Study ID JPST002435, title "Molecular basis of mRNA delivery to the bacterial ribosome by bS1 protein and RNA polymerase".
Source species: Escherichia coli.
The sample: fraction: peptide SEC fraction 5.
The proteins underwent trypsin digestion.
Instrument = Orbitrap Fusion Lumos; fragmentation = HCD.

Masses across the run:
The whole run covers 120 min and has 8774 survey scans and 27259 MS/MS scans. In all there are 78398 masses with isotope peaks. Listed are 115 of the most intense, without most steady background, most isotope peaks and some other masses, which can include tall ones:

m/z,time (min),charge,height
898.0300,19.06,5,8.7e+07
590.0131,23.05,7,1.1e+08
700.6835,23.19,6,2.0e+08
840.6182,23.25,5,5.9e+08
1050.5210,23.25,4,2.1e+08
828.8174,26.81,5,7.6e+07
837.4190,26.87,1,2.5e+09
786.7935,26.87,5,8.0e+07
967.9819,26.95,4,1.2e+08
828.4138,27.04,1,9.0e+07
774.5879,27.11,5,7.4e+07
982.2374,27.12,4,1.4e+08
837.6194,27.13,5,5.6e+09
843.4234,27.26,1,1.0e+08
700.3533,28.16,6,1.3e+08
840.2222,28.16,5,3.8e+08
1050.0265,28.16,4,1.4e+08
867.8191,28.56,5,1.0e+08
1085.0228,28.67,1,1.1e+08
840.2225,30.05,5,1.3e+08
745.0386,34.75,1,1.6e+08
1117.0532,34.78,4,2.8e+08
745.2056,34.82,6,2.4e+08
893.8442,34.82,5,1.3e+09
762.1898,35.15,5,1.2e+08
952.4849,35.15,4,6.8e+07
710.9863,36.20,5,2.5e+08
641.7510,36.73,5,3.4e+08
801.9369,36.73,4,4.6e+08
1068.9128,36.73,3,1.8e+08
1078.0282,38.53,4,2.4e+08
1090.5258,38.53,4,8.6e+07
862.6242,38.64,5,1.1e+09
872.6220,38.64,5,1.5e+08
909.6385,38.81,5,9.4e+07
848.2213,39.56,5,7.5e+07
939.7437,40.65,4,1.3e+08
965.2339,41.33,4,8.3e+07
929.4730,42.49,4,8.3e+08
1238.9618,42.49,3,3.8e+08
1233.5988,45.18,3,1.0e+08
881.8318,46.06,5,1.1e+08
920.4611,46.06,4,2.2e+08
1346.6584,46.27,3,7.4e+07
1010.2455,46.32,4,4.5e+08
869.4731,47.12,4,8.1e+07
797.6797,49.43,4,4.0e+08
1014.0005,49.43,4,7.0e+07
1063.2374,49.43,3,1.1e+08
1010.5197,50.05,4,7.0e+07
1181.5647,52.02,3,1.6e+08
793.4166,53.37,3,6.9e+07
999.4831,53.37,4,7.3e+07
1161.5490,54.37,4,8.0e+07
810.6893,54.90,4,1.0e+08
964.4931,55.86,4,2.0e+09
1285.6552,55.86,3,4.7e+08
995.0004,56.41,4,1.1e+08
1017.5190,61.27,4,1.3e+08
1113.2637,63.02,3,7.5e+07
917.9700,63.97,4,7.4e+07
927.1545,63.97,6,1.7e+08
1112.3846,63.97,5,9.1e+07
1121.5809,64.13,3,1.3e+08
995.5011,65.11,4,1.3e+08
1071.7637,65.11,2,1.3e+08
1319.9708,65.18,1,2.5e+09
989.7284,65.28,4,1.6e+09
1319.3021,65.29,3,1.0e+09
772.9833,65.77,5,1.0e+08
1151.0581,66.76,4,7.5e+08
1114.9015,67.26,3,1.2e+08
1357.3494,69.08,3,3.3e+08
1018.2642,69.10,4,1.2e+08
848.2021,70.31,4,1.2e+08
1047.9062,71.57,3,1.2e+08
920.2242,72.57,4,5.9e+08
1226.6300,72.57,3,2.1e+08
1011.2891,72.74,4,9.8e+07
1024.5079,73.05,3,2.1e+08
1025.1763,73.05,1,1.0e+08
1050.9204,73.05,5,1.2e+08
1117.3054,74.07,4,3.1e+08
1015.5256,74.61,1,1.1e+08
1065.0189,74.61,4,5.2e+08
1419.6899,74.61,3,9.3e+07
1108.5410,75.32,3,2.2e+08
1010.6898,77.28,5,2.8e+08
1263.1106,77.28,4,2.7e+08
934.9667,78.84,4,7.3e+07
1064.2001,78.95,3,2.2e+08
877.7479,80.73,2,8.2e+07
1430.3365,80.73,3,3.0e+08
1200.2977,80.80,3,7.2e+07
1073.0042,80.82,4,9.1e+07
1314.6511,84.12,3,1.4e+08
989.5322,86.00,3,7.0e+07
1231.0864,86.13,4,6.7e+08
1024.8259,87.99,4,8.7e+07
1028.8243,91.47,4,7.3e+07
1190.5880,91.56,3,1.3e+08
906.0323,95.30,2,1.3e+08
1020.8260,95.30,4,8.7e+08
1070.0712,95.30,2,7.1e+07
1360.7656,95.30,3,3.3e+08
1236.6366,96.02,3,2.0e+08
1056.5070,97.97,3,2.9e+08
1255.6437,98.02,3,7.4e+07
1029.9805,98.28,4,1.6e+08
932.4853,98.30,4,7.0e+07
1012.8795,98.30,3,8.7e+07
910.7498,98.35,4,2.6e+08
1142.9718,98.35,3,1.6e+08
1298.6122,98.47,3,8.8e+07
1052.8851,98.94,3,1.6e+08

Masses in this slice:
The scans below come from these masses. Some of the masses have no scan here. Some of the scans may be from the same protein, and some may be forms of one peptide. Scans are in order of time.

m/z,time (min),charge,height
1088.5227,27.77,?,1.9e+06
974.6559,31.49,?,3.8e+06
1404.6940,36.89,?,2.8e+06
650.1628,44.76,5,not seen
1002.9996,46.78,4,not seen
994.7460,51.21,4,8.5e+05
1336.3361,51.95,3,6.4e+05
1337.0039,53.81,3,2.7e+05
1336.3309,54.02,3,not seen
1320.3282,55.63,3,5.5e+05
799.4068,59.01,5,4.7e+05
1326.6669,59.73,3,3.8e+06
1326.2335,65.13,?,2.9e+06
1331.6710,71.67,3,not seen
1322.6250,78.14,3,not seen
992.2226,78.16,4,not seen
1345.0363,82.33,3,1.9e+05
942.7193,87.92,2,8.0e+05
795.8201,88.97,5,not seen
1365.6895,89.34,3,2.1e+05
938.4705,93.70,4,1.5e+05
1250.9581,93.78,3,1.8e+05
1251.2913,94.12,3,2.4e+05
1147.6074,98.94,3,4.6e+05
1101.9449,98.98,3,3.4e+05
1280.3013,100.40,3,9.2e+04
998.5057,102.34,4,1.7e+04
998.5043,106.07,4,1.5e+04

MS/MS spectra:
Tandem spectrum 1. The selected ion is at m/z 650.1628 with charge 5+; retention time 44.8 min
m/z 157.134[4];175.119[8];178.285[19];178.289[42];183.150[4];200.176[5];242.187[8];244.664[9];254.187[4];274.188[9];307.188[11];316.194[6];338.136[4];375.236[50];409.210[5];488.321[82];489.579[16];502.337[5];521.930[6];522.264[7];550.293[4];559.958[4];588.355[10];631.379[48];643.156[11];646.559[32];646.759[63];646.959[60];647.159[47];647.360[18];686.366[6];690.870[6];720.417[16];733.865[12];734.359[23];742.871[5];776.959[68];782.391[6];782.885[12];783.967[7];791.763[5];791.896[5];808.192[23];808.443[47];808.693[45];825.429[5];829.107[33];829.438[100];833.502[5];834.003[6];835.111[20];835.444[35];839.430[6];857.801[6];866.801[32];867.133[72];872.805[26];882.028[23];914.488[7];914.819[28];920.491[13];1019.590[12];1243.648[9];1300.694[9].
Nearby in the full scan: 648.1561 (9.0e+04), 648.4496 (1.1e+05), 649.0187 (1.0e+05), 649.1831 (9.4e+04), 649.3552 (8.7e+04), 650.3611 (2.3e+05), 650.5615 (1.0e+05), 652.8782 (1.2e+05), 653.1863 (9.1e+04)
Peak labels: no ion series assigned
Top candidate: no confident match

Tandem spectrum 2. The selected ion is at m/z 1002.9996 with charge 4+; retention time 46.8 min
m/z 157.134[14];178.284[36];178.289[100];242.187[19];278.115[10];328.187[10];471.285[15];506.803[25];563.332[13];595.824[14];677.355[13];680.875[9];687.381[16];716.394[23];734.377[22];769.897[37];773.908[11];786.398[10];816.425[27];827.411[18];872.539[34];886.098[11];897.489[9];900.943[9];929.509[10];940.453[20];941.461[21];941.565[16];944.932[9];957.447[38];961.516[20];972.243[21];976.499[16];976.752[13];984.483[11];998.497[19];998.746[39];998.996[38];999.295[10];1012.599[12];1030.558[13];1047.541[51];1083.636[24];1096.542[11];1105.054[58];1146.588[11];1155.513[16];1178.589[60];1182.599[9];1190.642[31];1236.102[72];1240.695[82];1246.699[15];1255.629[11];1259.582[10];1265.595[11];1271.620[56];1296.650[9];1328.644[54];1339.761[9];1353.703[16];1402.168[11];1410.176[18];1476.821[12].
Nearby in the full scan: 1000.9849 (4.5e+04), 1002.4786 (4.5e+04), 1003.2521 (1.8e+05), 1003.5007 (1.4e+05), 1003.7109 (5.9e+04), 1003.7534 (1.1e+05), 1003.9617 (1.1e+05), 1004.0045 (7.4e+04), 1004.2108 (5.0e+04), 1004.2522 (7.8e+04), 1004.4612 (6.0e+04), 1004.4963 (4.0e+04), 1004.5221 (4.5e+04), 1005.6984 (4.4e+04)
Peak labels: no ion series assigned
Top candidate: none found

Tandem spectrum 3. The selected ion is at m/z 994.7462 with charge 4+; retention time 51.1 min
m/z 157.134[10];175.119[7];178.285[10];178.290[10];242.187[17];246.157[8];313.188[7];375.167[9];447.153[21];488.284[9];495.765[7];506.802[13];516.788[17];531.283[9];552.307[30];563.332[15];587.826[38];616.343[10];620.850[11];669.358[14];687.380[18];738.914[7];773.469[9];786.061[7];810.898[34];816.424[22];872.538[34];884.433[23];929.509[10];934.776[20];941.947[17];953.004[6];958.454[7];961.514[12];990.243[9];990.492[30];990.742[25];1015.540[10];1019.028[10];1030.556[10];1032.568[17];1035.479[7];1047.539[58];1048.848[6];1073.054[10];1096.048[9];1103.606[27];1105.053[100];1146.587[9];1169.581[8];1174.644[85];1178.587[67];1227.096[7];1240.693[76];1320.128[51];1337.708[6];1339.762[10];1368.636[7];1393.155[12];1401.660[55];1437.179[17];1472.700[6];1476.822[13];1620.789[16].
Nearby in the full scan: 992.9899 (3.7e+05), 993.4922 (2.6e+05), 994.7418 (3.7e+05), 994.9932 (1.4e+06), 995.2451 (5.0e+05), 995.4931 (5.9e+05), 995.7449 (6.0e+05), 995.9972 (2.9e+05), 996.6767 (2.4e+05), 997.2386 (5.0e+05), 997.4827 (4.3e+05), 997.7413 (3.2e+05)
Peak labels:
- 175.119: y1
- 246.157: y2
- 488.284: y4
- 616.343: y5
- 687.380: y6
- 816.424: y7
- 929.509: y8
- 1030.556: y9
- 1240.693: y11
- 620.850: y11 2+
- 1339.762: y12
- 1476.822: y13
- 738.914: y13 2+
- 961.514: y17 2+
- 1019.028: y18 2+
- 1047.539: y19 2+
- 1105.053: y20 2+
- 1178.587: y21 2+
- 786.061: y21 3+
- 1320.128: y24 2+
- 1401.660: y25 2+
- 934.776: y25 3+
- 1437.179: y26 2+
- 958.454: y26 3+
- 1472.700: y27 2+
- 1035.479: y28 3+
- 313.188: b3
- 563.332: b5
- 773.469: b7
- 872.538: b8
- 1032.568: b9
- 516.788: b9 2+
- 1103.606: b10
- 552.307: b10 2+
- 1174.644: b11
- 587.826: b11 2+
- 1337.708: b12
- 669.358: b12 2+
- 1620.789: b15
- 810.898: b15 2+
- 884.433: b16 2+
- 941.947: b17 2+
- 1368.636: b25 2+
- 953.004: y17-NH3 2+
- 1073.054: y20-CH4SO 2+
- 1096.048: y20-H2O 2+
- 1146.587: y21-CH4SO 2+
- 1169.581: y21-H2O 2+
- 1227.096: y22-H2O 2+
- 1393.155: y25-NH3 2+
- 1015.540: b9-NH3
- 157.134: a2
- 990.243: precursor-H2O 4+
- 990.492: precursor-NH3 4+
- 447.153: internal YN[-17.0265]AD
- 990.742: precursor-NH3 4+ M+1
Top candidate: AIQLHPLVC[+57.0215]AAYN[-17.0265]ADFDGDQM[+15.9949]AVHVPLTLEAQLEAR (prob. 70%)
From: DNA-directed RNA polymerase subunit beta' (rpoC, P0A8T8), if the peptide is right

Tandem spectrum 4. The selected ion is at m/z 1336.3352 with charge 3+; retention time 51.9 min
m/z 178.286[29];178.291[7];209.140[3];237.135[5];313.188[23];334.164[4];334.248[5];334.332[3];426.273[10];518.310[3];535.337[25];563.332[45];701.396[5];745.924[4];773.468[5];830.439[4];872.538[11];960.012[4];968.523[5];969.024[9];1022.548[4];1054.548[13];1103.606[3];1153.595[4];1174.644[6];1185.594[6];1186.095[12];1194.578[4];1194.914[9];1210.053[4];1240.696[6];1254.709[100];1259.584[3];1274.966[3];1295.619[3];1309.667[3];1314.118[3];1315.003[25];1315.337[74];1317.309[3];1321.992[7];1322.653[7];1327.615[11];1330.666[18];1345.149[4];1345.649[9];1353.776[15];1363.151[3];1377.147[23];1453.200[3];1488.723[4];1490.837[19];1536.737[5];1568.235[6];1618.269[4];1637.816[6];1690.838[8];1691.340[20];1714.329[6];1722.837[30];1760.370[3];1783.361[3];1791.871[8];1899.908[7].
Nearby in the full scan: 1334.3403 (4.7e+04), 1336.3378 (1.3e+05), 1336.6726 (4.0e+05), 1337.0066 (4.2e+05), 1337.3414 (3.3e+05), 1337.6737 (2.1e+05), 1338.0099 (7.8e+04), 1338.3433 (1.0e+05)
Peak labels:
- 701.396: y6
- 830.439: y7
- 1254.709: y11
- 1353.776: y12
- 1490.837: y13
- 745.924: y13 2+
- 968.523: y17 2+
- 1054.548: y19 2+
- 1185.594: y21 2+
- 1568.235: y28 2+
- 1722.837: y31 2+
- 1274.966: y34 3+
- 313.188: b3
- 426.273: b4
- 563.332: b5
- 773.468: b7
- 872.538: b8
- 1103.606: b10
- 1174.644: b11
- 1637.816: b15
- 1899.908: b17
- 1327.615: b24 2+
- 1377.147: b25 2+
- 960.012: y17-NH3 2+
- 1022.548: y19-CH4SO 2+
- 1153.595: y21-CH4SO 2+
- 1690.838: y31-CH4SO 2+
- 1714.329: y31-NH3 2+
- 535.337: a5
- 1315.003: precursor-CH4SO 3+
- 1330.666: precursor-NH3 3+
- 209.140: internal VH-CO
- 237.135: internal VH
- 969.024: y17 2+ M+1
- 1186.095: y21 2+ M+1
- 1315.337: precursor-CH4SO 3+ M+1
- 1691.340: y31-CH4SO 2+ M+1
Top candidate: AIQLHPLVC[+57.0215]AAYNADFDGDQM[+15.9949]AVHVPLTLEAQLE[+14.0157]AR (prob. 35%)
From: DNA-directed RNA polymerase subunit beta' (rpoC, P0A8T8), if the peptide is right

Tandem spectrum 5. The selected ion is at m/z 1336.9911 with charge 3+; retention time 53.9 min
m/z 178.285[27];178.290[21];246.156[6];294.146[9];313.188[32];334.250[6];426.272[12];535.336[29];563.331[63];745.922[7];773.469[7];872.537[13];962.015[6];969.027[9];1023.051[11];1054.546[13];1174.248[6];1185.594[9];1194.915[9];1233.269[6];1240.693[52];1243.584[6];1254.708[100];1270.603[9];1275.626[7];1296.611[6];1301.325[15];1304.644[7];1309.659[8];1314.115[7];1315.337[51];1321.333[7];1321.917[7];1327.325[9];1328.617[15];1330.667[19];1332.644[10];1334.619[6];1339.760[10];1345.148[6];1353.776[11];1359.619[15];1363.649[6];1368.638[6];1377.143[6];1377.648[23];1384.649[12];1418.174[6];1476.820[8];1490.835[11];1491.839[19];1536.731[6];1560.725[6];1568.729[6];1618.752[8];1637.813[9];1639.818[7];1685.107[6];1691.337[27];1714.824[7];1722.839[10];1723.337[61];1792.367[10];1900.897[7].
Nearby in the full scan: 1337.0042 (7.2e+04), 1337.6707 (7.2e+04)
Peak labels:
- 246.156: y2
- 1240.693: y11
- 1339.760: y12
- 1476.820: y13
- 1418.174: y25 2+
- 1618.752: y29 2+
- 1792.367: y32 2+
- 1275.626: y34 3+
- 313.188: b3
- 426.272: b4
- 563.331: b5
- 773.469: b7
- 872.537: b8
- 1637.813: b15
- 1270.603: y23-H2O 2+
- 1714.824: y31-H2O 2+
- 535.336: a5
Top candidate: AIQLHPLVC[+57.0215]AAYNADFDGDQM[+31.9898]AVHVPLTLEAQLEAR (prob. 35%)
From: DNA-directed RNA polymerase subunit beta' (rpoC, P0A8T8), if the peptide is right

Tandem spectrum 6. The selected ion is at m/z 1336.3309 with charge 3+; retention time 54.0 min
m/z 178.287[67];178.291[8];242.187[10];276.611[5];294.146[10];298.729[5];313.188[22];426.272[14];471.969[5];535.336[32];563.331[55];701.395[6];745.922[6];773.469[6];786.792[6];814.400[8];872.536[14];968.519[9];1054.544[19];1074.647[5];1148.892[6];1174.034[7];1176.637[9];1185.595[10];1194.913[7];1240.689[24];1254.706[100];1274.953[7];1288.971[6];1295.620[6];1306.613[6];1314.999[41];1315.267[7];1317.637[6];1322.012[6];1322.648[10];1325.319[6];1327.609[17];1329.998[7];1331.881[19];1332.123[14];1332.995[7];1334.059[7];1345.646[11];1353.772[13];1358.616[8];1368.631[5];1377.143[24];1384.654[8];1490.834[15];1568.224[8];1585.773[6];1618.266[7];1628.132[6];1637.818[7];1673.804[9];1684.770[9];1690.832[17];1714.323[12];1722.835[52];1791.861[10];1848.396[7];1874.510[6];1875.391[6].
Peak labels:
- 701.395: y6
- 1254.706: y11
- 1353.772: y12
- 1490.834: y13
- 745.922: y13 2+
- 968.519: y17 2+
- 1054.544: y19 2+
- 1185.595: y21 2+
- 1568.224: y28 2+
- 1722.835: y31 2+
- 1274.953: y34 3+
- 313.188: b3
- 426.272: b4
- 563.331: b5
- 773.469: b7
- 872.536: b8
- 1637.818: b15
- 1174.034: b21 2+
- 1327.609: b24 2+
- 1377.143: b25 2+
- 1690.832: y31-CH4SO 2+
- 1714.323: y31-NH3 2+
- 1368.631: b25-NH3 2+
- 535.336: a5
- 1314.999: precursor-CH4SO 3+
Top candidate: AIQLHPLVC[+57.0215]AAYNADFDGDQM[+15.9949]AVHVPLTLEAQLE[+14.0157]AR (prob. 35%)
From: DNA-directed RNA polymerase subunit beta' (rpoC, P0A8T8), if the peptide is right

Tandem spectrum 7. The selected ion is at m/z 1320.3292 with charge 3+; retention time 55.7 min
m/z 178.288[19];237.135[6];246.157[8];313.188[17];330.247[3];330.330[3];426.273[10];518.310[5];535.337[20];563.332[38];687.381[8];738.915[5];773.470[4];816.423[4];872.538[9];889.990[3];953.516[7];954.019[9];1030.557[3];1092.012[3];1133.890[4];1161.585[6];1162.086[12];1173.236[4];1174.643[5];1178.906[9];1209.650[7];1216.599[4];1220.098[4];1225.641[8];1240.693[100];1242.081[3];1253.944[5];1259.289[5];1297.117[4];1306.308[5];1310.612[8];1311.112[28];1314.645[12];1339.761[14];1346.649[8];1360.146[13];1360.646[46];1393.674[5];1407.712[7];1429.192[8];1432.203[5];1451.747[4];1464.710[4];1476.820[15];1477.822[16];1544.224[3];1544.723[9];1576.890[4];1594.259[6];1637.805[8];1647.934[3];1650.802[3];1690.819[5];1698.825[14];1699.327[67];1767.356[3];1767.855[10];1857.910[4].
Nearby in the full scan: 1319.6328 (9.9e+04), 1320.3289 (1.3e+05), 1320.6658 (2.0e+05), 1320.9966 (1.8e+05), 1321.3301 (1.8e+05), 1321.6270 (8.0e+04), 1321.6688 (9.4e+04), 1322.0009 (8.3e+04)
Peak labels:
- 246.157: y2
- 687.381: y6
- 816.423: y7
- 1030.557: y9
- 1240.693: y11
- 1339.761: y12
- 1476.820: y13
- 738.915: y13 2+
- 953.516: y17 2+
- 1161.585: y21 2+
- 1544.224: y28 2+
- 1698.825: y31 2+
- 1767.356: y32 2+
- 313.188: b3
- 426.273: b4
- 563.332: b5
- 773.470: b7
- 872.538: b8
- 1174.643: b11
- 1451.747: b13
- 1637.805: b15
- 1242.081: b23 2+
- 1310.612: b24 2+
- 1360.146: b25 2+
- 1767.855: b16-NH3
- 535.337: a5
- 1314.645: precursor-NH3 3+
- 237.135: internal VH
- 954.019: y17 2+ M+1
- 1162.086: y21 2+ M+1
- 1477.822: y13 M+1
- 1544.723: y28 2+ M+1
Top candidate: AIQLHPLVC[+57.0215]AAYNADFDGD[-18.0106]QMAVHVPLTLEAQLEAR (prob. 20%); AIQLHPLVC[+57.0215]AAYNADFD[-18.0106]GDQMAVHVPLTLEAQLEAR (prob. 20%)
The site of the modification is ambiguous.
From: DNA-directed RNA polymerase subunit beta' (rpoC, P0A8T8), if the peptide is right

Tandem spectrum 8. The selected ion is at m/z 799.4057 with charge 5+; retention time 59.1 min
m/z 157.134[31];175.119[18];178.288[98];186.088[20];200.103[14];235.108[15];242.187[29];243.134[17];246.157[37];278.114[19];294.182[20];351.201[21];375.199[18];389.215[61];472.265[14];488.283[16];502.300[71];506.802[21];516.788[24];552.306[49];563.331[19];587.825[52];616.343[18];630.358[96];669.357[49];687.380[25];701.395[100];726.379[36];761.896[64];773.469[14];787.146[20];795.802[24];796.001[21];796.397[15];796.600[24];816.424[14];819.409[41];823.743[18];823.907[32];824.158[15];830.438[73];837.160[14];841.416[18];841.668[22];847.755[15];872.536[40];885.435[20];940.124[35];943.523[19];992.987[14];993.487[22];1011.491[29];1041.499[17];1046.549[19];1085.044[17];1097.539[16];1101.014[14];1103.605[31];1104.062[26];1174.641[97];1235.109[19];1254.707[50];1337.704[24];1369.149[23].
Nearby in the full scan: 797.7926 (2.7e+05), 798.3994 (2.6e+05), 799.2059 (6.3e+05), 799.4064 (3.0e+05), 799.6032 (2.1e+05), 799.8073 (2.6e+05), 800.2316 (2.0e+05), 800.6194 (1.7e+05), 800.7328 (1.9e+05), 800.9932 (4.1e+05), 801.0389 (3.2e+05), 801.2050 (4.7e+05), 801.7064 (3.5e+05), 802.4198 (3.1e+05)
Peak labels:
- 175.119: y1
- 246.157: y2
- 375.199: y3
- 488.283: y4
- 616.343: y5
- 687.380: y6
- 816.424: y7
- 563.331: b5
- 773.469: b7
- 872.536: b8
- 516.788: b9 2+
- 1103.605: b10
- 552.306: b10 2+
- 1174.641: b11
- 587.825: b11 2+
- 1337.704: b12
- 669.357: b12 2+
- 726.379: b13 2+
- 761.896: b14 2+
- 819.409: b15 2+
- 157.134: a2
- 795.802: precursor-H2O 5+
- 796.001: precursor-NH3 5+
Top candidate: AIQLHPLVC[+57.0215]AAYNADFDGDQM[+15.9949]AVHVPLTLEAQLEAR (prob. 90%)
From: DNA-directed RNA polymerase subunit beta' (rpoC, P0A8T8)

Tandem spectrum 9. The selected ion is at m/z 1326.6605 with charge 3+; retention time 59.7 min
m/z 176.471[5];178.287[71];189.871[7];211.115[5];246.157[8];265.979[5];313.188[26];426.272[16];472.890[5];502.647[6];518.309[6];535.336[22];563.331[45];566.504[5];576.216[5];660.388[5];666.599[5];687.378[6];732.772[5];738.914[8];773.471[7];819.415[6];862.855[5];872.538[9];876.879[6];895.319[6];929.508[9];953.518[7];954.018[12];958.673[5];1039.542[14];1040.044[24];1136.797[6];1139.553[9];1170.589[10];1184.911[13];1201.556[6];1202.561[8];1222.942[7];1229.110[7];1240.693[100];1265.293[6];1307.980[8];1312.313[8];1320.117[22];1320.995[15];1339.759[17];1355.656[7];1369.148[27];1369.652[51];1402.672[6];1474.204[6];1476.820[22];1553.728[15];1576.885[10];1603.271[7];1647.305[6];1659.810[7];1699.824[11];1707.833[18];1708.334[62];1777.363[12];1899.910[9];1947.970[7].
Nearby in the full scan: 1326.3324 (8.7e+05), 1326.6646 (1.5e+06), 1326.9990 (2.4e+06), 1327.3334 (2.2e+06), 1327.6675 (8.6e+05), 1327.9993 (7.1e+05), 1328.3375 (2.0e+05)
Relative to scan 8, this peptide measures about 15.03 Da lighter. The peaks in common include that scan's b5, b7, b8, y2 and y6.
Peak labels:
- 246.157: y2
- 687.378: y6
- 929.508: y8
- 1240.693: y11
- 1339.759: y12
- 1476.820: y13
- 738.914: y13 2+
- 953.518: y17 2+
- 1039.542: y19 2+
- 1170.589: y21 2+
- 1402.672: y25 2+
- 1553.728: y28 2+
- 1659.810: y30 2+
- 1708.334: y31 2+
- 1265.293: y34 3+
- 313.188: b3
- 426.272: b4
- 563.331: b5
- 660.388: b6
- 773.471: b7
- 872.538: b8
- 1320.117: b24 2+
- 1369.652: b25 2+
- 1699.824: y31-NH3 2+
- 535.336: a5
- 1320.995: precursor-NH3 3+
- 954.018: y17 2+ M+1
- 1040.044: y19 2+ M+1
Top candidate: AIQLHPLVC[+57.0215]AAYN[+0.9840]ADFDGDQMAVHVPLTLEAQLEAR (prob. 70%); AIQLHPLVC[+57.0215]AAYNADFDGDQ[+0.9840]MAVHVPLTLEAQLEAR (prob. 10%)
The site of the modification is ambiguous.
From: DNA-directed RNA polymerase subunit beta' (rpoC, P0A8T8)

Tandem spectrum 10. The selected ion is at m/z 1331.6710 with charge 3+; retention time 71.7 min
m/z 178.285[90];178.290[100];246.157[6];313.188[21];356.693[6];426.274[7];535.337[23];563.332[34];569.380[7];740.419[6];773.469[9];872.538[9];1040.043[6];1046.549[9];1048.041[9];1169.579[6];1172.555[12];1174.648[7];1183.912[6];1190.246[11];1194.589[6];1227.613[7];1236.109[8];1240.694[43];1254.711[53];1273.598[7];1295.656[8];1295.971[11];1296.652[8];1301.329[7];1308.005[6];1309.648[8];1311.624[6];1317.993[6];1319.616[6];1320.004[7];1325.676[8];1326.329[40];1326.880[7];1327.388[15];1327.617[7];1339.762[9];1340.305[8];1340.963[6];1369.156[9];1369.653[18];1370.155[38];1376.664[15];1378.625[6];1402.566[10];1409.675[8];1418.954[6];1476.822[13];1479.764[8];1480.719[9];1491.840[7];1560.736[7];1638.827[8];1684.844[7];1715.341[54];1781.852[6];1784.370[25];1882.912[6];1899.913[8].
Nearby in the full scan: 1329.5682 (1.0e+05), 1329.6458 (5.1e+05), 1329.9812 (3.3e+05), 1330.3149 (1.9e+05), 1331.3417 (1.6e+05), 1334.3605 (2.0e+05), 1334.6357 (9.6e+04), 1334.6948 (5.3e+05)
The same neutral mass as scan 8, in a different charge state, but 13 min later. Shared peaks include scan 8's b5, b7, b8, b11 and y2.
Peak labels:
- 246.157: y2
- 1240.694: y11
- 1339.762: y12
- 1476.822: y13
- 1236.109: y22 2+
- 1784.370: y32 2+
- 313.188: b3
- 426.274: b4
- 563.332: b5
- 773.469: b7
- 872.538: b8
- 1174.648: b11
- 1899.913: b17
- 1327.617: b24 2+
- 1169.579: y21-H2O 2+
- 535.337: a5
Top candidate: AIQLHPLVC[+57.0215]AAYNADFDGDQM[+15.9949]AVHVPLTLEAQLEAR (prob. 90%)
From: DNA-directed RNA polymerase subunit beta' (rpoC, P0A8T8)

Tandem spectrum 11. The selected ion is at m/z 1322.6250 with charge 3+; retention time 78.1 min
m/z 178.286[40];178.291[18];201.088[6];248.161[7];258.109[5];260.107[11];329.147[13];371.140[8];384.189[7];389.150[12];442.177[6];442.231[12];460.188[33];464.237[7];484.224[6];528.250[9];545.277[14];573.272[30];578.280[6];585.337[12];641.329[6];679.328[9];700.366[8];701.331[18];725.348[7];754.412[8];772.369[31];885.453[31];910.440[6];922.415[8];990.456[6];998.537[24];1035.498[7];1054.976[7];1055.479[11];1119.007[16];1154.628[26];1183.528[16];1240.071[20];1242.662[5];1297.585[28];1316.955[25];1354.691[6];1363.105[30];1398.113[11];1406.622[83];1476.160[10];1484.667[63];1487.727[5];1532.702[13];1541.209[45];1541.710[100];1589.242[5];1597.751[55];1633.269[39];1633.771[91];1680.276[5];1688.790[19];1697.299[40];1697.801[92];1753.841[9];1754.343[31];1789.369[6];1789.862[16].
Peak labels:
- 248.161: y2
- 464.237: y4
- 578.280: y5
- 679.328: y6
- 922.415: y8
- 1035.498: y9
- 725.348: y12 2+
- 910.440: y15 2+
- 990.456: y16 2+
- 1054.976: y17 2+
- 1119.007: y18 2+
- 1183.528: y19 2+
- 1240.071: y20 2+
- 1297.585: y21 2+
- 1363.105: y22 2+
- 1406.622: y23 2+
- 1484.667: y24 2+
- 1541.209: y25 2+
- 1597.751: y26 2+
- 1633.269: y27 2+
- 1697.299: y28 2+
- 1753.841: y29 2+
- 1789.369: y30 2+
- 260.107: b3
- 389.150: b4
- 460.188: b5
- 573.272: b6
- 701.331: b7
- 772.369: b8
- 885.453: b9
- 998.537: b10
- 1154.628: b11
- 1487.727: b14
- 1398.113: y23-NH3 2+
- 1476.160: y24-NH3 2+
- 1532.702: y25-NH3 2+
- 1589.242: y26-NH3 2+
- 1688.790: y28-NH3 2+
- 371.140: b4-H2O
- 442.177: b5-H2O
- 1354.691: b13-H2O
- 545.277: a6
- 1316.955: precursor-NH3 3+
- 201.088: internal AE
- 258.109: internal EQ
- 329.147: internal GAEA
- 442.231: internal EAIQ
- 1055.479: y17 2+ M+1
- 1541.710: y25 2+ M+1
- 1633.771: y27 2+ M+1
- 1697.801: y28 2+ M+1
- 1754.343: y29 2+ M+1
- 1789.862: y30 2+ M+1
Top candidate: MGAEAIQALLK[+27.9949]SMDLEQEC[+57.0215]EQLREELNETNSETK (prob. 90%)
From: DNA-directed RNA polymerase subunit beta' (rpoC, P0A8T8)

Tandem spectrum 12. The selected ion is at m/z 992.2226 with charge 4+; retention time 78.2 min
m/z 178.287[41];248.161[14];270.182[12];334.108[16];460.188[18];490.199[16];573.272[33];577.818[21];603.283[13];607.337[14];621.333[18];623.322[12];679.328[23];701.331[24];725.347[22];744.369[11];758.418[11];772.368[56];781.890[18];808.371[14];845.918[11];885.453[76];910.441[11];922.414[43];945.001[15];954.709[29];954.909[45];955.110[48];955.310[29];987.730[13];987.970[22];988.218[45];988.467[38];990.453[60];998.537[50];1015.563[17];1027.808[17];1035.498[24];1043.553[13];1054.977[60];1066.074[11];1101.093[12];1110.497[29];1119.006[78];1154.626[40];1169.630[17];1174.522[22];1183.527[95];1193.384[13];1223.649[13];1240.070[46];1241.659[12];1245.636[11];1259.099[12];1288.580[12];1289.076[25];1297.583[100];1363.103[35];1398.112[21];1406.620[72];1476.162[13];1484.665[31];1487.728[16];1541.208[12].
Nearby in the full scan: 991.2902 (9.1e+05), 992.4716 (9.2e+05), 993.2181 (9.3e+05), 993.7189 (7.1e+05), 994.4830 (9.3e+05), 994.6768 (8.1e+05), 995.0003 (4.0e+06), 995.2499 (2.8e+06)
The same neutral mass as scan 11, at another charge and at about the same time. Shared peaks include scan 11's y18 2+, y19 2+, y20 2+, y21 2+, y22 2+, y23 2+, y24 2+ and y25 2+.
Peak labels:
- 248.161: y2
- 679.328: y6
- 808.371: y7
- 922.414: y8
- 1035.498: y9
- 725.347: y12 2+
- 781.890: y13 2+
- 845.918: y14 2+
- 910.441: y15 2+
- 990.453: y16 2+
- 1054.977: y17 2+
- 1119.006: y18 2+
- 1183.527: y19 2+
- 1240.070: y20 2+
- 1297.583: y21 2+
- 1363.103: y22 2+
- 1406.620: y23 2+
- 1484.665: y24 2+
- 1541.208: y25 2+
- 1027.808: y25 3+
- 460.188: b5
- 573.272: b6
- 701.331: b7
- 772.368: b8
- 885.453: b9
- 998.537: b10
- 1154.626: b11
- 577.818: b11 2+
- 1241.659: b12
- 621.333: b12 2+
- 1487.728: b14
- 744.369: b14 2+
- 1259.099: b22 2+
- 1110.497: y18-NH3 2+
- 1174.522: y19-H2O 2+
- 1288.580: y21-H2O 2+
- 1289.076: y21-NH3 2+
- 1398.112: y23-NH3 2+
- 1476.162: y24-NH3 2+
- 1223.649: b12-H2O
- 987.970: precursor-NH3 4+
- 270.182: internal LK[+27.9949]
- 334.108: internal SMD
- 490.199: internal K[+27.9949]SMD
- 988.218: precursor-NH3 4+ M+1
- 988.467: precursor-NH3 4+ M+2
Top candidate: MGAEAIQALLK[+27.9949]SMDLEQEC[+57.0215]EQLREELNETNSETK (prob. 90%)
From: DNA-directed RNA polymerase subunit beta' (rpoC, P0A8T8)

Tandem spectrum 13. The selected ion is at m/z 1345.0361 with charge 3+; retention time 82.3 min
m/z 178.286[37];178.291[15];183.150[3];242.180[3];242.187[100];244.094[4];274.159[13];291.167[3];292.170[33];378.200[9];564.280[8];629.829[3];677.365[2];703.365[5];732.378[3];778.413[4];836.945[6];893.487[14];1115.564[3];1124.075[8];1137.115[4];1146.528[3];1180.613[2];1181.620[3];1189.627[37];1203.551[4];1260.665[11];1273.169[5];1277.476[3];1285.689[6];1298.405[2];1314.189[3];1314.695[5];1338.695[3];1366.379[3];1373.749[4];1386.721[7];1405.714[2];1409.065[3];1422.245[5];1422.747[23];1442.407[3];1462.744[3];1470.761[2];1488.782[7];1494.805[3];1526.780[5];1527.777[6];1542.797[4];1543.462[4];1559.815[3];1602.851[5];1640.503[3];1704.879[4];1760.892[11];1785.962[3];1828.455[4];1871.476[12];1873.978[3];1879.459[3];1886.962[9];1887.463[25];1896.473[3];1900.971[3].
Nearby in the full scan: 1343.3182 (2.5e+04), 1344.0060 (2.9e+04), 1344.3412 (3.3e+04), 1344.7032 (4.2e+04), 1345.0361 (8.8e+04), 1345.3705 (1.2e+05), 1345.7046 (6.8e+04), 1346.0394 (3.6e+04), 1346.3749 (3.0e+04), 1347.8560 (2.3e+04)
Peak labels:
- 703.365: y5
- 1285.689: y10
- 1386.721: y11
- 1886.962: y35 2+
- 1314.695: b13
- 1559.815: b16
- 836.945: b17 2+
- 1422.747: b29 2+
- 1470.761: y12-NH3
- 1526.780: y13-H2O
- 1527.777: y13-NH3
- 1542.797: b16-NH3
- 1314.189: b27-NH3 2+
- 1887.463: y35 2+ M+1
Top candidate: LSGAQVMATDLRASASLVLAGC[+57.0215]IAEGTTVVDRIYHIDR isolated at M+3 (prob. 60%)
From: UDP-N-acetylglucosamine 1-carboxyvinyltransferase (murA, Q8X9J9), if the peptide is right

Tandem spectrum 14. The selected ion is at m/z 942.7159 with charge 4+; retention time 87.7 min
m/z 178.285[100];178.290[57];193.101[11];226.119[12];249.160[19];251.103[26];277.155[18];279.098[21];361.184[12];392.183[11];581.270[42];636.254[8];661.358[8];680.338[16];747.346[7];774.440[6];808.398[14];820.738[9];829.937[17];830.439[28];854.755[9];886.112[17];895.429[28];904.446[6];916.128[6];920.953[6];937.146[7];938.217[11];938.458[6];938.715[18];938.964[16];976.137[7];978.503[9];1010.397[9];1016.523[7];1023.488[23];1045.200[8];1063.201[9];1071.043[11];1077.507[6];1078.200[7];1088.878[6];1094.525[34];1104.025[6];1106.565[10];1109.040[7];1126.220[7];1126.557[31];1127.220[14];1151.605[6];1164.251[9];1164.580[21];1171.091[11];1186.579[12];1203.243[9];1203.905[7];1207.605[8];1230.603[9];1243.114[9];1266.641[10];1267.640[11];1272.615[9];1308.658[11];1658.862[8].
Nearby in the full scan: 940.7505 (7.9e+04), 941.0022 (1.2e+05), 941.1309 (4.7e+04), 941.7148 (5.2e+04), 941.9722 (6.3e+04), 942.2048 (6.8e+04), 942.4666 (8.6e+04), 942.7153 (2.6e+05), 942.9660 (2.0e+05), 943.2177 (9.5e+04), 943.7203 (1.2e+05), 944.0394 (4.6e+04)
Peak labels:
- 361.184: y3
- 581.270: y5
- 680.338: y6
- 808.398: y7
- 895.429: y8
- 1023.488: y9
- 1094.525: y10
- 1207.605: y11
- 1308.658: y12
- 277.155: b2
- 661.358: b6
- 774.440: b7
- 1230.603: b22 2+
- 1077.507: y10-NH3
- 1272.615: b23-NH3 2+
- 249.160: a2
- 938.217: precursor-H2O 4+
- 938.458: precursor-NH3 4+
- 938.715: precursor-NH3 4+ M+1
- 938.964: precursor-NH3 4+ M+2
Top candidate: YLLDGVIALVDAVHADEQM[+15.9949]N[+0.9840]QFTIAQSQVGYADR (prob. 40%); YLLDGVIALVDAVHADEQM[+15.9949]NQFTIAQSQVGYADR isolated at M+1 (prob. 25%); YLLDGVIALVDAVHADEQ[+0.9840]M[+15.9949]NQFTIAQSQVGYADR (prob. 15%); YLLDGVIALVDAVHADEQM[+15.9949]NQ[+0.9840]FTIAQSQVGYADR (prob. 10%)
From: Zinc chaperone YjiA (yjiA, P24203)

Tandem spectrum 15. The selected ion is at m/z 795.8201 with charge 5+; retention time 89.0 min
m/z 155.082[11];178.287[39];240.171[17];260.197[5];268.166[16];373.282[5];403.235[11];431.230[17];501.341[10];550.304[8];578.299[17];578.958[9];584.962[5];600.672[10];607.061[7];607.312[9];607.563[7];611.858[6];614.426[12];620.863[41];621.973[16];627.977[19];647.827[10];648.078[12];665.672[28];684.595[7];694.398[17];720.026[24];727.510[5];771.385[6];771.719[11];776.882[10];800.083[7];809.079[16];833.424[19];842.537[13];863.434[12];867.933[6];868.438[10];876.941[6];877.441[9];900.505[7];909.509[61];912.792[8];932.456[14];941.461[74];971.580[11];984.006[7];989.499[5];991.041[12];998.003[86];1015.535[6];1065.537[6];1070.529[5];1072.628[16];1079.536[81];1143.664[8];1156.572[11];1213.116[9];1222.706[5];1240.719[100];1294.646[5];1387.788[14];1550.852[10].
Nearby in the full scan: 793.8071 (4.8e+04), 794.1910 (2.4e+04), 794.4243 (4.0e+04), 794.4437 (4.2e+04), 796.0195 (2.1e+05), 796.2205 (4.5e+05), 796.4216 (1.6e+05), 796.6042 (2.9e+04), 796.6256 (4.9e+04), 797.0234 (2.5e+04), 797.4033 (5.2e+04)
Peak labels:
- 260.197: y2
- 373.282: y3
- 501.341: y4
- 614.426: y5
- 727.510: y6
- 842.537: y7
- 971.580: y8
- 1072.628: y9
- 1143.664: y10
- 1240.719: y11
- 620.863: y11 2+
- 1387.788: y12
- 694.398: y12 2+
- 1550.852: y13
- 909.509: y16 2+
- 991.041: y17 2+
- 1015.535: b9
- 776.882: b14 2+
- 833.424: b15 2+
- 876.941: b16 2+
- 584.962: b16 3+
- 941.461: b17 2+
- 627.977: b17 3+
- 998.003: b18 2+
- 665.672: b18 3+
- 1079.536: b19 2+
- 720.026: b19 3+
- 1156.572: b21 2+
- 771.385: b21 3+
- 1213.116: b22 2+
- 809.079: b22 3+
- 1294.646: b23 2+
- 863.434: b23 3+
- 1222.706: y11-H2O
- 611.858: y11-H2O 2+
- 900.505: y16-H2O 2+
- 867.933: b16-H2O 2+
- 932.456: b17-H2O 2+
- 989.499: b18-NH3 2+
- 1070.529: b19-H2O 2+
- 155.082: internal PG
- 268.166: internal PGI
- 431.230: internal LYPG
- 578.299: internal PGIYF
- 771.719: b21 3+ M+1
- 868.438: b16-H2O 2+ M+1
- 877.441: b16 2+ M+1
Top candidate: HNDAHLTLIHIDDGLSELYPGIYFPATEDILQLLK (prob. 99%)
From: Universal stress protein D (uspD, P67090)

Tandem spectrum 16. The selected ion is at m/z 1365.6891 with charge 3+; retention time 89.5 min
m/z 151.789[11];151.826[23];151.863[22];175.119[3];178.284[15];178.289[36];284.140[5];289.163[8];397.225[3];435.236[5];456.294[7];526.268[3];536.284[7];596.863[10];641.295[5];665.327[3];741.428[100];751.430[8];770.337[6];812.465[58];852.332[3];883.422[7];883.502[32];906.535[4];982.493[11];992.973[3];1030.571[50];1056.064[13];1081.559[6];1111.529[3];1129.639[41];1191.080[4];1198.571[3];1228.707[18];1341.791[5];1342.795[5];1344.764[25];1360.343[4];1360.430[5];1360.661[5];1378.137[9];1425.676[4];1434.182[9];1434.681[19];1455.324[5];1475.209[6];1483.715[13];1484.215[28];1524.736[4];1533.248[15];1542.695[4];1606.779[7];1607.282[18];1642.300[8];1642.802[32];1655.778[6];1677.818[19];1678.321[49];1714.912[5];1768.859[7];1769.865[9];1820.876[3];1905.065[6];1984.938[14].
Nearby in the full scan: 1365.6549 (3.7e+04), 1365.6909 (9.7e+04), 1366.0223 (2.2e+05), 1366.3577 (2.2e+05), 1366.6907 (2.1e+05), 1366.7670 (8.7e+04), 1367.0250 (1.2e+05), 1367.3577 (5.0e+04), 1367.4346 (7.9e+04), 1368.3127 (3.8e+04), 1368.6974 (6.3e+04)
Peak labels:
- 175.119: y1
- 456.294: y4
- 741.428: y7
- 812.465: y8
- 883.502: y9
- 1030.571: y10
- 1129.639: y11
- 1228.707: y12
- 1341.791: y13
- 1714.912: y16
- 1056.064: y19 2+
- 1542.695: b14
- 1655.778: b15
- 1768.859: b16
- 1984.938: b18
- 992.973: b18 2+
- 1191.080: b21 2+
- 1434.182: b25 2+
- 1483.715: b26 2+
- 1533.248: b27 2+
- 1606.779: b28 2+
- 1642.300: b29 2+
- 1677.818: b30 2+
- 284.140: internal PW
- 397.225: internal PWL
- 526.268: internal EPWL
- 641.295: internal PWLED
- 770.337: internal PWLEDE
- 1342.795: y13 M+1
- 1434.681: b25 2+ M+1
- 1484.215: b26 2+ M+1
- 1607.282: b28 2+ M+1
- 1678.321: b30 2+ M+1
- 1769.865: b16 M+1
Top candidate: VDIGFIEGPC[+57.0215]HSTEIISEPWLEDELVVFAAPTSPLAR (prob. 90%)
From: Uncharacterized HTH-type transcriptional regulator YeiE (yeiE, P0ACR6)

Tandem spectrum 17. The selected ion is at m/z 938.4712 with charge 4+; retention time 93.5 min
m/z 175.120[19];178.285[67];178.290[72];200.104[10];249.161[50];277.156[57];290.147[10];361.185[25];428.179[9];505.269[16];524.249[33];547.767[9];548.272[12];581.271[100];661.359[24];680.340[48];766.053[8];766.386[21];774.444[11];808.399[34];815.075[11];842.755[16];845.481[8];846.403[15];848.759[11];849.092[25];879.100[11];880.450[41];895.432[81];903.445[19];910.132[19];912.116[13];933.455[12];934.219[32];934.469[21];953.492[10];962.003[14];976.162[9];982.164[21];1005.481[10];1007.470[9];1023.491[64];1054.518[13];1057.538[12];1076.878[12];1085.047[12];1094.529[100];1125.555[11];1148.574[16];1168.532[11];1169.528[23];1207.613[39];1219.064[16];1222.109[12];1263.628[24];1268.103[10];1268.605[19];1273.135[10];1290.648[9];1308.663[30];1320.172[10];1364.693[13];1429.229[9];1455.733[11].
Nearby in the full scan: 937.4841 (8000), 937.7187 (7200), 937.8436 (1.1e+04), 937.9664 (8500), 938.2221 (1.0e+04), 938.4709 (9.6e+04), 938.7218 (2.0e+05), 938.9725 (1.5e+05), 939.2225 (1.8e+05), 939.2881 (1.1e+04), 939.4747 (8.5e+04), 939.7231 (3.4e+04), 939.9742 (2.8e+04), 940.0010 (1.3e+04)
Peak labels:
- 175.120: y1
- 290.147: y2
- 361.185: y3
- 524.249: y4
- 581.271: y5
- 680.340: y6
- 808.399: y7
- 895.432: y8
- 1023.491: y9
- 1094.529: y10
- 547.767: y10 2+
- 1207.613: y11
- 1308.663: y12
- 1455.733: y13
- 277.156: b2
- 505.269: b4
- 661.359: b6
- 774.444: b7
- 845.481: b8
- 962.003: b18 2+
- 1148.574: b21 2+
- 1222.109: b22 2+
- 1364.693: b25 2+
- 1005.481: y9-H2O
- 1290.648: y12-H2O
- 953.492: b18-NH3 2+
- 1263.628: b23-H2O 2+
- 1320.172: b24-H2O 2+
- 249.161: a2
- 934.219: precursor-NH3 4+
- 200.104: internal AQ
- 548.272: y10 2+ M+1
- 934.469: precursor-NH3 4+ M+1
Top candidate: YLLDGVIALVDAVHADEQMNQFTIAQSQVGYADR (prob. 99%)
From: Zinc chaperone YjiA (yjiA, P24203)

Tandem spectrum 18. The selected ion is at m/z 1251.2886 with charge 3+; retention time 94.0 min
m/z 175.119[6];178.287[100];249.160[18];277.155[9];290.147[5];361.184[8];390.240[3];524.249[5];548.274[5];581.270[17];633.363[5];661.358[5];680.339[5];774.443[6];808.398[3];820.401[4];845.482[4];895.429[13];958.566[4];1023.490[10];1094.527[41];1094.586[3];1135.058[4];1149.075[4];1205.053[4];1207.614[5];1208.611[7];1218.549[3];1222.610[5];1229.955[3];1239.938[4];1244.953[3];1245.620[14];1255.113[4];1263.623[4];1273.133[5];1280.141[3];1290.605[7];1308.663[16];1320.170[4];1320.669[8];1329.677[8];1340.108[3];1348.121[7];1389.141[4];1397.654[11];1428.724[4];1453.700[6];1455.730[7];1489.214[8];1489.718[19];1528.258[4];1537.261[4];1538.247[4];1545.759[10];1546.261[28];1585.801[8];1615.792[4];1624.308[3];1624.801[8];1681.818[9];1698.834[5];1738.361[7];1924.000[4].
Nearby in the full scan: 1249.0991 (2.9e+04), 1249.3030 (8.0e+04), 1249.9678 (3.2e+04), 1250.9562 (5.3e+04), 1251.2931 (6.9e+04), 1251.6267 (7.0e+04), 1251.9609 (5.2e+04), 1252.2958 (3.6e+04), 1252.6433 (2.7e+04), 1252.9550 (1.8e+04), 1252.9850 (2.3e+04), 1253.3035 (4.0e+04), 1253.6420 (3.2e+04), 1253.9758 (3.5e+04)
Compared with scan 17, the neutral mass is about 0.99 Da heavier. Shared peaks include that scan's y6, y7, y8, y9, y10, y11, y12 and y13. Shifted by that mass, divided by the ion's charge: that scan's b21 2+ to 1149.075, b22 2+ to 1222.610.
Peak labels:
- 175.119: y1
- 290.147: y2
- 361.184: y3
- 524.249: y4
- 581.270: y5
- 680.339: y6
- 808.398: y7
- 895.429: y8
- 1023.490: y9
- 1094.527: y10
- 1207.614: y11
- 1308.663: y12
- 1455.730: y13
- 1698.834: y15
- 1290.605: y23 2+
- 1348.121: y24 2+
- 1397.654: y25 2+
- 1489.718: y27 2+
- 1546.261: y28 2+
- 1624.308: y30 2+
- 1681.818: y31 2+
- 1738.361: y32 2+
- 277.155: b2
- 390.240: b3
- 661.358: b6
- 774.443: b7
- 845.482: b8
- 958.566: b9
- 1149.075: b21 2+
- 1222.610: b22 2+
- 1273.133: b23 2+
- 1329.677: b24 2+
- 1389.141: y25-NH3 2+
- 1537.261: y28-H2O 2+
- 1615.792: y30-NH3 2+
- 1320.669: b24-H2O 2+
- 1528.258: b28-NH3 2+
- 249.160: a2
- 633.363: a6
- 1245.620: precursor-NH3 3+
- 1208.611: y11 M+1
- 1624.801: y30 2+ M+1
Top candidate: YLLDGVIALVDAVHADEQMN[+0.9840]QFTIAQSQVGYADR (prob. 50%); YLLDGVIALVDAVHADEQMNQ[+0.9840]FTIAQSQVGYADR (prob. 20%); YLLDGVIALVDAVHADEQ[+0.9840]MNQFTIAQSQVGYADR (prob. 10%)
The site of the modification is ambiguous.
From: Zinc chaperone YjiA (yjiA, P24203)

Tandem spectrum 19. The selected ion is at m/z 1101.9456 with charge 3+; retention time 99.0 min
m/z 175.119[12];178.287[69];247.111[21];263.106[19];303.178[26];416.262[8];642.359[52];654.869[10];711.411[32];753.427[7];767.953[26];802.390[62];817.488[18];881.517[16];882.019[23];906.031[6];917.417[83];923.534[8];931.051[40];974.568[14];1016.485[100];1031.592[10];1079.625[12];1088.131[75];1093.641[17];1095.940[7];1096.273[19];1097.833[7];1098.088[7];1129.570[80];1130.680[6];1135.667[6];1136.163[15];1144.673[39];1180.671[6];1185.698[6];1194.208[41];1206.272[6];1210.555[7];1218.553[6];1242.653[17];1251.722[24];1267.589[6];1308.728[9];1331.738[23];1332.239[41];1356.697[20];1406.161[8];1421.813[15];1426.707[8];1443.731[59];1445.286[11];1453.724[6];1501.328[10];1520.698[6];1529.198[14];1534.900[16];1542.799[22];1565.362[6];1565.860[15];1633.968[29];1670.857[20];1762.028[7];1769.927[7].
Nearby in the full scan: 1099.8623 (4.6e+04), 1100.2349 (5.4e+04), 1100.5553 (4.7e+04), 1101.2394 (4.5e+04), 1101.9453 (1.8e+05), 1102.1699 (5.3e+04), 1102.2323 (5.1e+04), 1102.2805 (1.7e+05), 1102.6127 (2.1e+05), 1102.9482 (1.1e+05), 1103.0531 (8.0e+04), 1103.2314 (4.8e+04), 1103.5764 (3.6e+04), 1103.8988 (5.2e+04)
Peak labels:
- 175.119: y1
- 303.178: y2
- 416.262: y3
- 642.359: y5
- 802.390: y6
- 917.417: y7
- 1016.485: y8
- 1129.570: y9
- 1242.653: y10
- 1356.697: y11
- 1443.731: y12
- 1542.799: y13
- 1670.857: y14
- 1769.927: y15
- 753.427: b7
- 923.534: b9
- 1093.641: b11
- 1180.671: b12
- 1308.728: b13
- 654.869: b13 2+
- 1421.813: b14
- 711.411: b14 2+
- 1534.900: b15
- 767.953: b15 2+
- 1633.968: b16
- 817.488: b16 2+
- 1762.028: b17
- 881.517: b17 2+
- 931.051: b18 2+
- 974.568: b19 2+
- 1031.592: b20 2+
- 1088.131: b21 2+
- 1144.673: b22 2+
- 1194.208: b23 2+
- 1251.722: b24 2+
- 1331.738: b25 2+
- 1501.328: b28 2+
- 1565.362: b29 2+
- 1426.707: y12-NH3
- 1079.625: b21-NH3 2+
- 1135.667: b22-H2O 2+
- 1136.163: b22-NH3 2+
- 1185.698: b23-NH3 2+
- 1095.940: precursor-H2O 3+
- 1096.273: precursor-NH3 3+
- 882.019: b17 2+ M+1
- 1332.239: b25 2+ M+1
- 1565.860: b29 2+ M+1
Top candidate: SALRPLDVAGLSQLLVQVSNLIVDC[+57.0215]PEIQR (prob. 99%)
From: Peptidyl-lysine N-acetyltransferase PatZ (patZ, P76594)

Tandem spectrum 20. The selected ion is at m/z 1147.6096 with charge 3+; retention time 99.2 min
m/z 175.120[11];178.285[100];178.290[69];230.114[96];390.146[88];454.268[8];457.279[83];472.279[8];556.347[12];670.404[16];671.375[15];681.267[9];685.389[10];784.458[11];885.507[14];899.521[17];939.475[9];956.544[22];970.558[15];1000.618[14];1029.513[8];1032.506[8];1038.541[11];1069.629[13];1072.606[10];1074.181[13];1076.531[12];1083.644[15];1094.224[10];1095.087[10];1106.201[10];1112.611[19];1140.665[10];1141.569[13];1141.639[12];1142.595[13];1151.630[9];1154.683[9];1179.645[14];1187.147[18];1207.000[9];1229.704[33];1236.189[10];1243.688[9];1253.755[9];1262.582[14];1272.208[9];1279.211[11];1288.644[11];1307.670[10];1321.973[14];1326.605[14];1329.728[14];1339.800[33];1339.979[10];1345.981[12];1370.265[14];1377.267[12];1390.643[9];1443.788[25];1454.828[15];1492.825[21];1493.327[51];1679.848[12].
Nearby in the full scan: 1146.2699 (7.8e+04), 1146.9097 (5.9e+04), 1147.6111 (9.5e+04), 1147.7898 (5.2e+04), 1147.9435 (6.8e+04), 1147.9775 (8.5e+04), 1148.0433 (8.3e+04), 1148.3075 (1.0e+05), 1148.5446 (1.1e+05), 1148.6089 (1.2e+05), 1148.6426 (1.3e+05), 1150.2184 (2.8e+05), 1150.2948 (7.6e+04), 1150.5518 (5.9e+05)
Peak labels:
- 175.120: y1
- 1000.618: y9
- 1339.800: y12
- 670.404: y12 2+
- 1454.828: y13
- 784.458: y14 2+
- 1029.513: b9
- 1142.595: b10
Top candidate: ALMM[+15.9949]EPQVLLFDEPTAALDPEITAQIVSIIR (prob. 35%); ALM[+15.9949]MEPQVLLFDEPTAALDPEITAQIVSIIR (prob. 25%)
The site of the modification is ambiguous.
From: Arginine transport ATP-binding protein ArtP (artP, P0AAF8), if the peptide is right

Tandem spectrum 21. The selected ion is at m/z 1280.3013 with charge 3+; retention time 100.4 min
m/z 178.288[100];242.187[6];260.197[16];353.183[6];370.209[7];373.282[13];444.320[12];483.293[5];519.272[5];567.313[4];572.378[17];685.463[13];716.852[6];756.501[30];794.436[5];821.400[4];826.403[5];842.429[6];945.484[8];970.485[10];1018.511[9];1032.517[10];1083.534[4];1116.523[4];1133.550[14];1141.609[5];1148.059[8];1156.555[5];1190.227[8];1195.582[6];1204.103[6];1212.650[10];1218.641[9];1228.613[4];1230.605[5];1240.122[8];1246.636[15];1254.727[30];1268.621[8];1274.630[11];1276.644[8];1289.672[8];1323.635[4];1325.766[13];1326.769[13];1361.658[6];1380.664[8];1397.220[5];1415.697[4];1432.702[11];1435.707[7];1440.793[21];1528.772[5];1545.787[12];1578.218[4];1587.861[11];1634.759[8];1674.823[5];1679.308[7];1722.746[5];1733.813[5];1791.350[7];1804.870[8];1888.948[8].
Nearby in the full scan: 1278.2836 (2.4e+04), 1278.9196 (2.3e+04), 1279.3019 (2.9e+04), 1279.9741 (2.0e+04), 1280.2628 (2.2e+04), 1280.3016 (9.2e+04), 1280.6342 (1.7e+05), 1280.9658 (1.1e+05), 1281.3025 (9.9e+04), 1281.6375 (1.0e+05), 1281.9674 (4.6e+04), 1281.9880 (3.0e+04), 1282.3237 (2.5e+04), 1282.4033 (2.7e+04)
Peak labels:
- 260.197: y2
- 373.282: y3
- 444.320: y4
- 572.378: y5
- 685.463: y6
- 756.501: y7
- 1254.727: y12
- 1325.766: y13
- 1440.793: y14
- 1587.861: y15
- 794.436: y15 2+
- 1888.948: y18
- 1018.511: y19 2+
- 1204.103: y22 2+
- 370.209: b3
- 483.293: b4
- 842.429: b7
- 970.485: b8
- 1133.550: b9
- 1246.636: b10
- 1361.658: b11
- 1432.702: b12
- 1545.787: b13
- 1674.823: b14
- 1733.813: b31 2+
- 242.187: y2-H2O
- 1195.582: y22-NH3 2+
- 1230.605: y23-H2O 2+
- 353.183: b3-NH3
- 567.313: b5-NH3
- 1116.523: b9-NH3
- 1218.641: a10
- 1274.630: precursor-NH3 3+
- 1326.769: y13 M+1
Top candidate: QQILTEEQYLDALEEFGDEFDAKMGAE[-18.0106]AIQALLK (prob. 60%)
From: DNA-directed RNA polymerase subunit beta' (rpoC, P0A8T8), if the peptide is right

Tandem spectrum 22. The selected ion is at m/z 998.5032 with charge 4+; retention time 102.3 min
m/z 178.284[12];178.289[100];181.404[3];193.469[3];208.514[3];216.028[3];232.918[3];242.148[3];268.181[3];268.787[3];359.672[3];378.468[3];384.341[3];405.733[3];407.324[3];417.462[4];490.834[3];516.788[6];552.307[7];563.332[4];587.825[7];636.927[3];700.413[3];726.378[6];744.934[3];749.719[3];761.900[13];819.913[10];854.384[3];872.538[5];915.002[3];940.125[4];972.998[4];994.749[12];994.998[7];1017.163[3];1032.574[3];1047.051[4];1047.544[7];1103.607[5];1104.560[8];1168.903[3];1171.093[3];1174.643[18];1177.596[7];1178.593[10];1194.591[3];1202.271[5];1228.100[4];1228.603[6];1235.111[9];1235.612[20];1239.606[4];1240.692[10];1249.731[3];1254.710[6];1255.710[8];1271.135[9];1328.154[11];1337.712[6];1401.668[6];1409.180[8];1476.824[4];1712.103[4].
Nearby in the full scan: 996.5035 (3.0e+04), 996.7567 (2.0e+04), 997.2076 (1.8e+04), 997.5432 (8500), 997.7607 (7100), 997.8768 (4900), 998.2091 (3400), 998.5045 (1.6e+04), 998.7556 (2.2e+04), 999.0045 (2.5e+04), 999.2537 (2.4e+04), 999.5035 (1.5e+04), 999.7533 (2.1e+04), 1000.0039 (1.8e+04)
Peak labels: no ion series assigned
Top candidate: no confident match

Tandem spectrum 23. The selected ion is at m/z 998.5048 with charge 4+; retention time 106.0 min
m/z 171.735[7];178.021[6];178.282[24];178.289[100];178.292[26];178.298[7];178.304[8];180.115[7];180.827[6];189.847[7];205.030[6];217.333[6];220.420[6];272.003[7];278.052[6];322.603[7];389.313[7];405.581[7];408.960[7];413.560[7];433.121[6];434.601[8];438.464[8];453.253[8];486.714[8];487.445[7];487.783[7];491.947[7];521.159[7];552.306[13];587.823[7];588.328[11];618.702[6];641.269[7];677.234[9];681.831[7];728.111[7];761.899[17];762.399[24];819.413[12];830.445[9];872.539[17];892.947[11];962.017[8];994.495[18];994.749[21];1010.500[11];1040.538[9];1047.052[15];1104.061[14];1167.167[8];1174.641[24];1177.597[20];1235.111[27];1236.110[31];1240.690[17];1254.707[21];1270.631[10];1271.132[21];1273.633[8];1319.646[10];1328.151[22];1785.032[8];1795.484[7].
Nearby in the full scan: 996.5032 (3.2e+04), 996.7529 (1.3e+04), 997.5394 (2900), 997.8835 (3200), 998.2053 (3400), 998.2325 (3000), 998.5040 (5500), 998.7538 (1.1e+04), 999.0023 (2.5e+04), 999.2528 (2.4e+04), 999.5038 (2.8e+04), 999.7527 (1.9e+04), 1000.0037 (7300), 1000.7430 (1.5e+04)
Peak labels:
- 830.445: y7
- 1254.707: y11
- 1104.061: y20 2+
- 1177.597: y21 2+
- 1235.111: y22 2+
- 1270.631: y23 2+
- 872.539: b8
- 552.306: b10 2+
- 1174.641: b11
- 587.823: b11 2+
- 761.899: b14 2+
- 819.413: b15 2+
- 892.947: b16 2+
- 762.399: b14 2+ M+1
- 1271.132: y23 2+ M+1
Top candidate: AIQLHPLVC[+57.0215]AAYNADFDGDQMAVHVPLTLE[+14.0157]AQLEAR (prob. 20%); AIQLHPLVC[+57.0215]AAYNADFDGDQMAVHVPLTLEAQLE[+14.0157]AR (prob. 15%)
The site of the modification is ambiguous.
From: DNA-directed RNA polymerase subunit beta' (rpoC, P0A8T8), if the peptide is right

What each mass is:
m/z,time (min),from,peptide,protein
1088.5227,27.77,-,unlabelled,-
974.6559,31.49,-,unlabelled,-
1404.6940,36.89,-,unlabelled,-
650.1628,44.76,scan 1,unlabelled,-
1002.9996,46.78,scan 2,unlabelled,-
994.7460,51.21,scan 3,AIQLHPLVC[+57.0215]AAYN[-17.0265]ADFDGDQM[+15.9949]AVHVPLTLEAQLEAR (uncertain),"rpoC, if the peptide is right"
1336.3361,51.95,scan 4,AIQLHPLVC[+57.0215]AAYNADFDGDQM[+15.9949]AVHVPLTLEAQLE[+14.0157]AR (only a guess),"rpoC, if the peptide is right"
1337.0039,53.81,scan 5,AIQLHPLVC[+57.0215]AAYNADFDGDQM[+31.9898]AVHVPLTLEAQLEAR (only a guess),"rpoC, if the peptide is right"
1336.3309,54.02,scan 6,AIQLHPLVC[+57.0215]AAYNADFDGDQM[+15.9949]AVHVPLTLEAQLE[+14.0157]AR (only a guess),"rpoC, if the peptide is right"
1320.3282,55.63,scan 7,AIQLHPLVC[+57.0215]AAYNADFDGD[-18.0106]QMAVHVPLTLEAQLEAR (only a guess),"rpoC, if the peptide is right"
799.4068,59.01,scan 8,AIQLHPLVC[+57.0215]AAYNADFDGDQM[+15.9949]AVHVPLTLEAQLEAR,rpoC
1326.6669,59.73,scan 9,AIQLHPLVC[+57.0215]AAYN[+0.9840]ADFDGDQMAVHVPLTLEAQLEAR (site uncertain),rpoC
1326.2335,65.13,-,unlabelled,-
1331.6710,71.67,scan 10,AIQLHPLVC[+57.0215]AAYNADFDGDQM[+15.9949]AVHVPLTLEAQLEAR,rpoC
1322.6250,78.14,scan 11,MGAEAIQALLK[+27.9949]SMDLEQEC[+57.0215]EQLREELNETNSETK,rpoC
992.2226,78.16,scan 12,MGAEAIQALLK[+27.9949]SMDLEQEC[+57.0215]EQLREELNETNSETK,rpoC
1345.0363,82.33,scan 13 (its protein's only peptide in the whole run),LSGAQVMATDLRASASLVLAGC[+57.0215]IAEGTTVVDRIYHIDR isolated at M+3 (uncertain),"murA, if the peptide is right (rests on one peptide)"
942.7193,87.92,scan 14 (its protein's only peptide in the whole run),YLLDGVIALVDAVHADEQM[+15.9949]N[+0.9840]QFTIAQSQVGYADR (modification uncertain),yjiA (rests on one peptide)
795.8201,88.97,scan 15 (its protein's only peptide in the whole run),HNDAHLTLIHIDDGLSELYPGIYFPATEDILQLLK,uspD (rests on one peptide)
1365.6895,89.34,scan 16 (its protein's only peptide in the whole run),VDIGFIEGPC[+57.0215]HSTEIISEPWLEDELVVFAAPTSPLAR,yeiE (rests on one peptide)
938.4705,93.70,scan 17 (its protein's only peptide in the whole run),YLLDGVIALVDAVHADEQMNQFTIAQSQVGYADR,yjiA (rests on one peptide)
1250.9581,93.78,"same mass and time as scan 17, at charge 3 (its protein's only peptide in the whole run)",YLLDGVIALVDAVHADEQMNQFTIAQSQVGYADR,yjiA (rests on one peptide)
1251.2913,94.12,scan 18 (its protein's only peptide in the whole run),YLLDGVIALVDAVHADEQMN[+0.9840]QFTIAQSQVGYADR (site uncertain),yjiA (rests on one peptide)
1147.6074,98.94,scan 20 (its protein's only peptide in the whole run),ALMM[+15.9949]EPQVLLFDEPTAALDPEITAQIVSIIR (only a guess),"artP, if the peptide is right (rests on one peptide)"
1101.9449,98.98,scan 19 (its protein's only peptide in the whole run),SALRPLDVAGLSQLLVQVSNLIVDC[+57.0215]PEIQR,patZ (rests on one peptide)
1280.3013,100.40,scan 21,QQILTEEQYLDALEEFGDEFDAKMGAE[-18.0106]AIQALLK (uncertain),"rpoC, if the peptide is right"
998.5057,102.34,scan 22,unlabelled,-
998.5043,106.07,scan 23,AIQLHPLVC[+57.0215]AAYNADFDGDQMAVHVPLTLE[+14.0157]AQLEAR (only a guess),"rpoC, if the peptide is right"

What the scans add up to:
- Scans 8, 9, 10, 11 and 12: 2 peptides of DNA-directed RNA polymerase subunit beta' (rpoC, P0A8T8). These scans cover residues 180-213 and 446-481 of its 1407 residues. Scans 3, 4, 5, 6, 7, 21 and 23 may belong here too.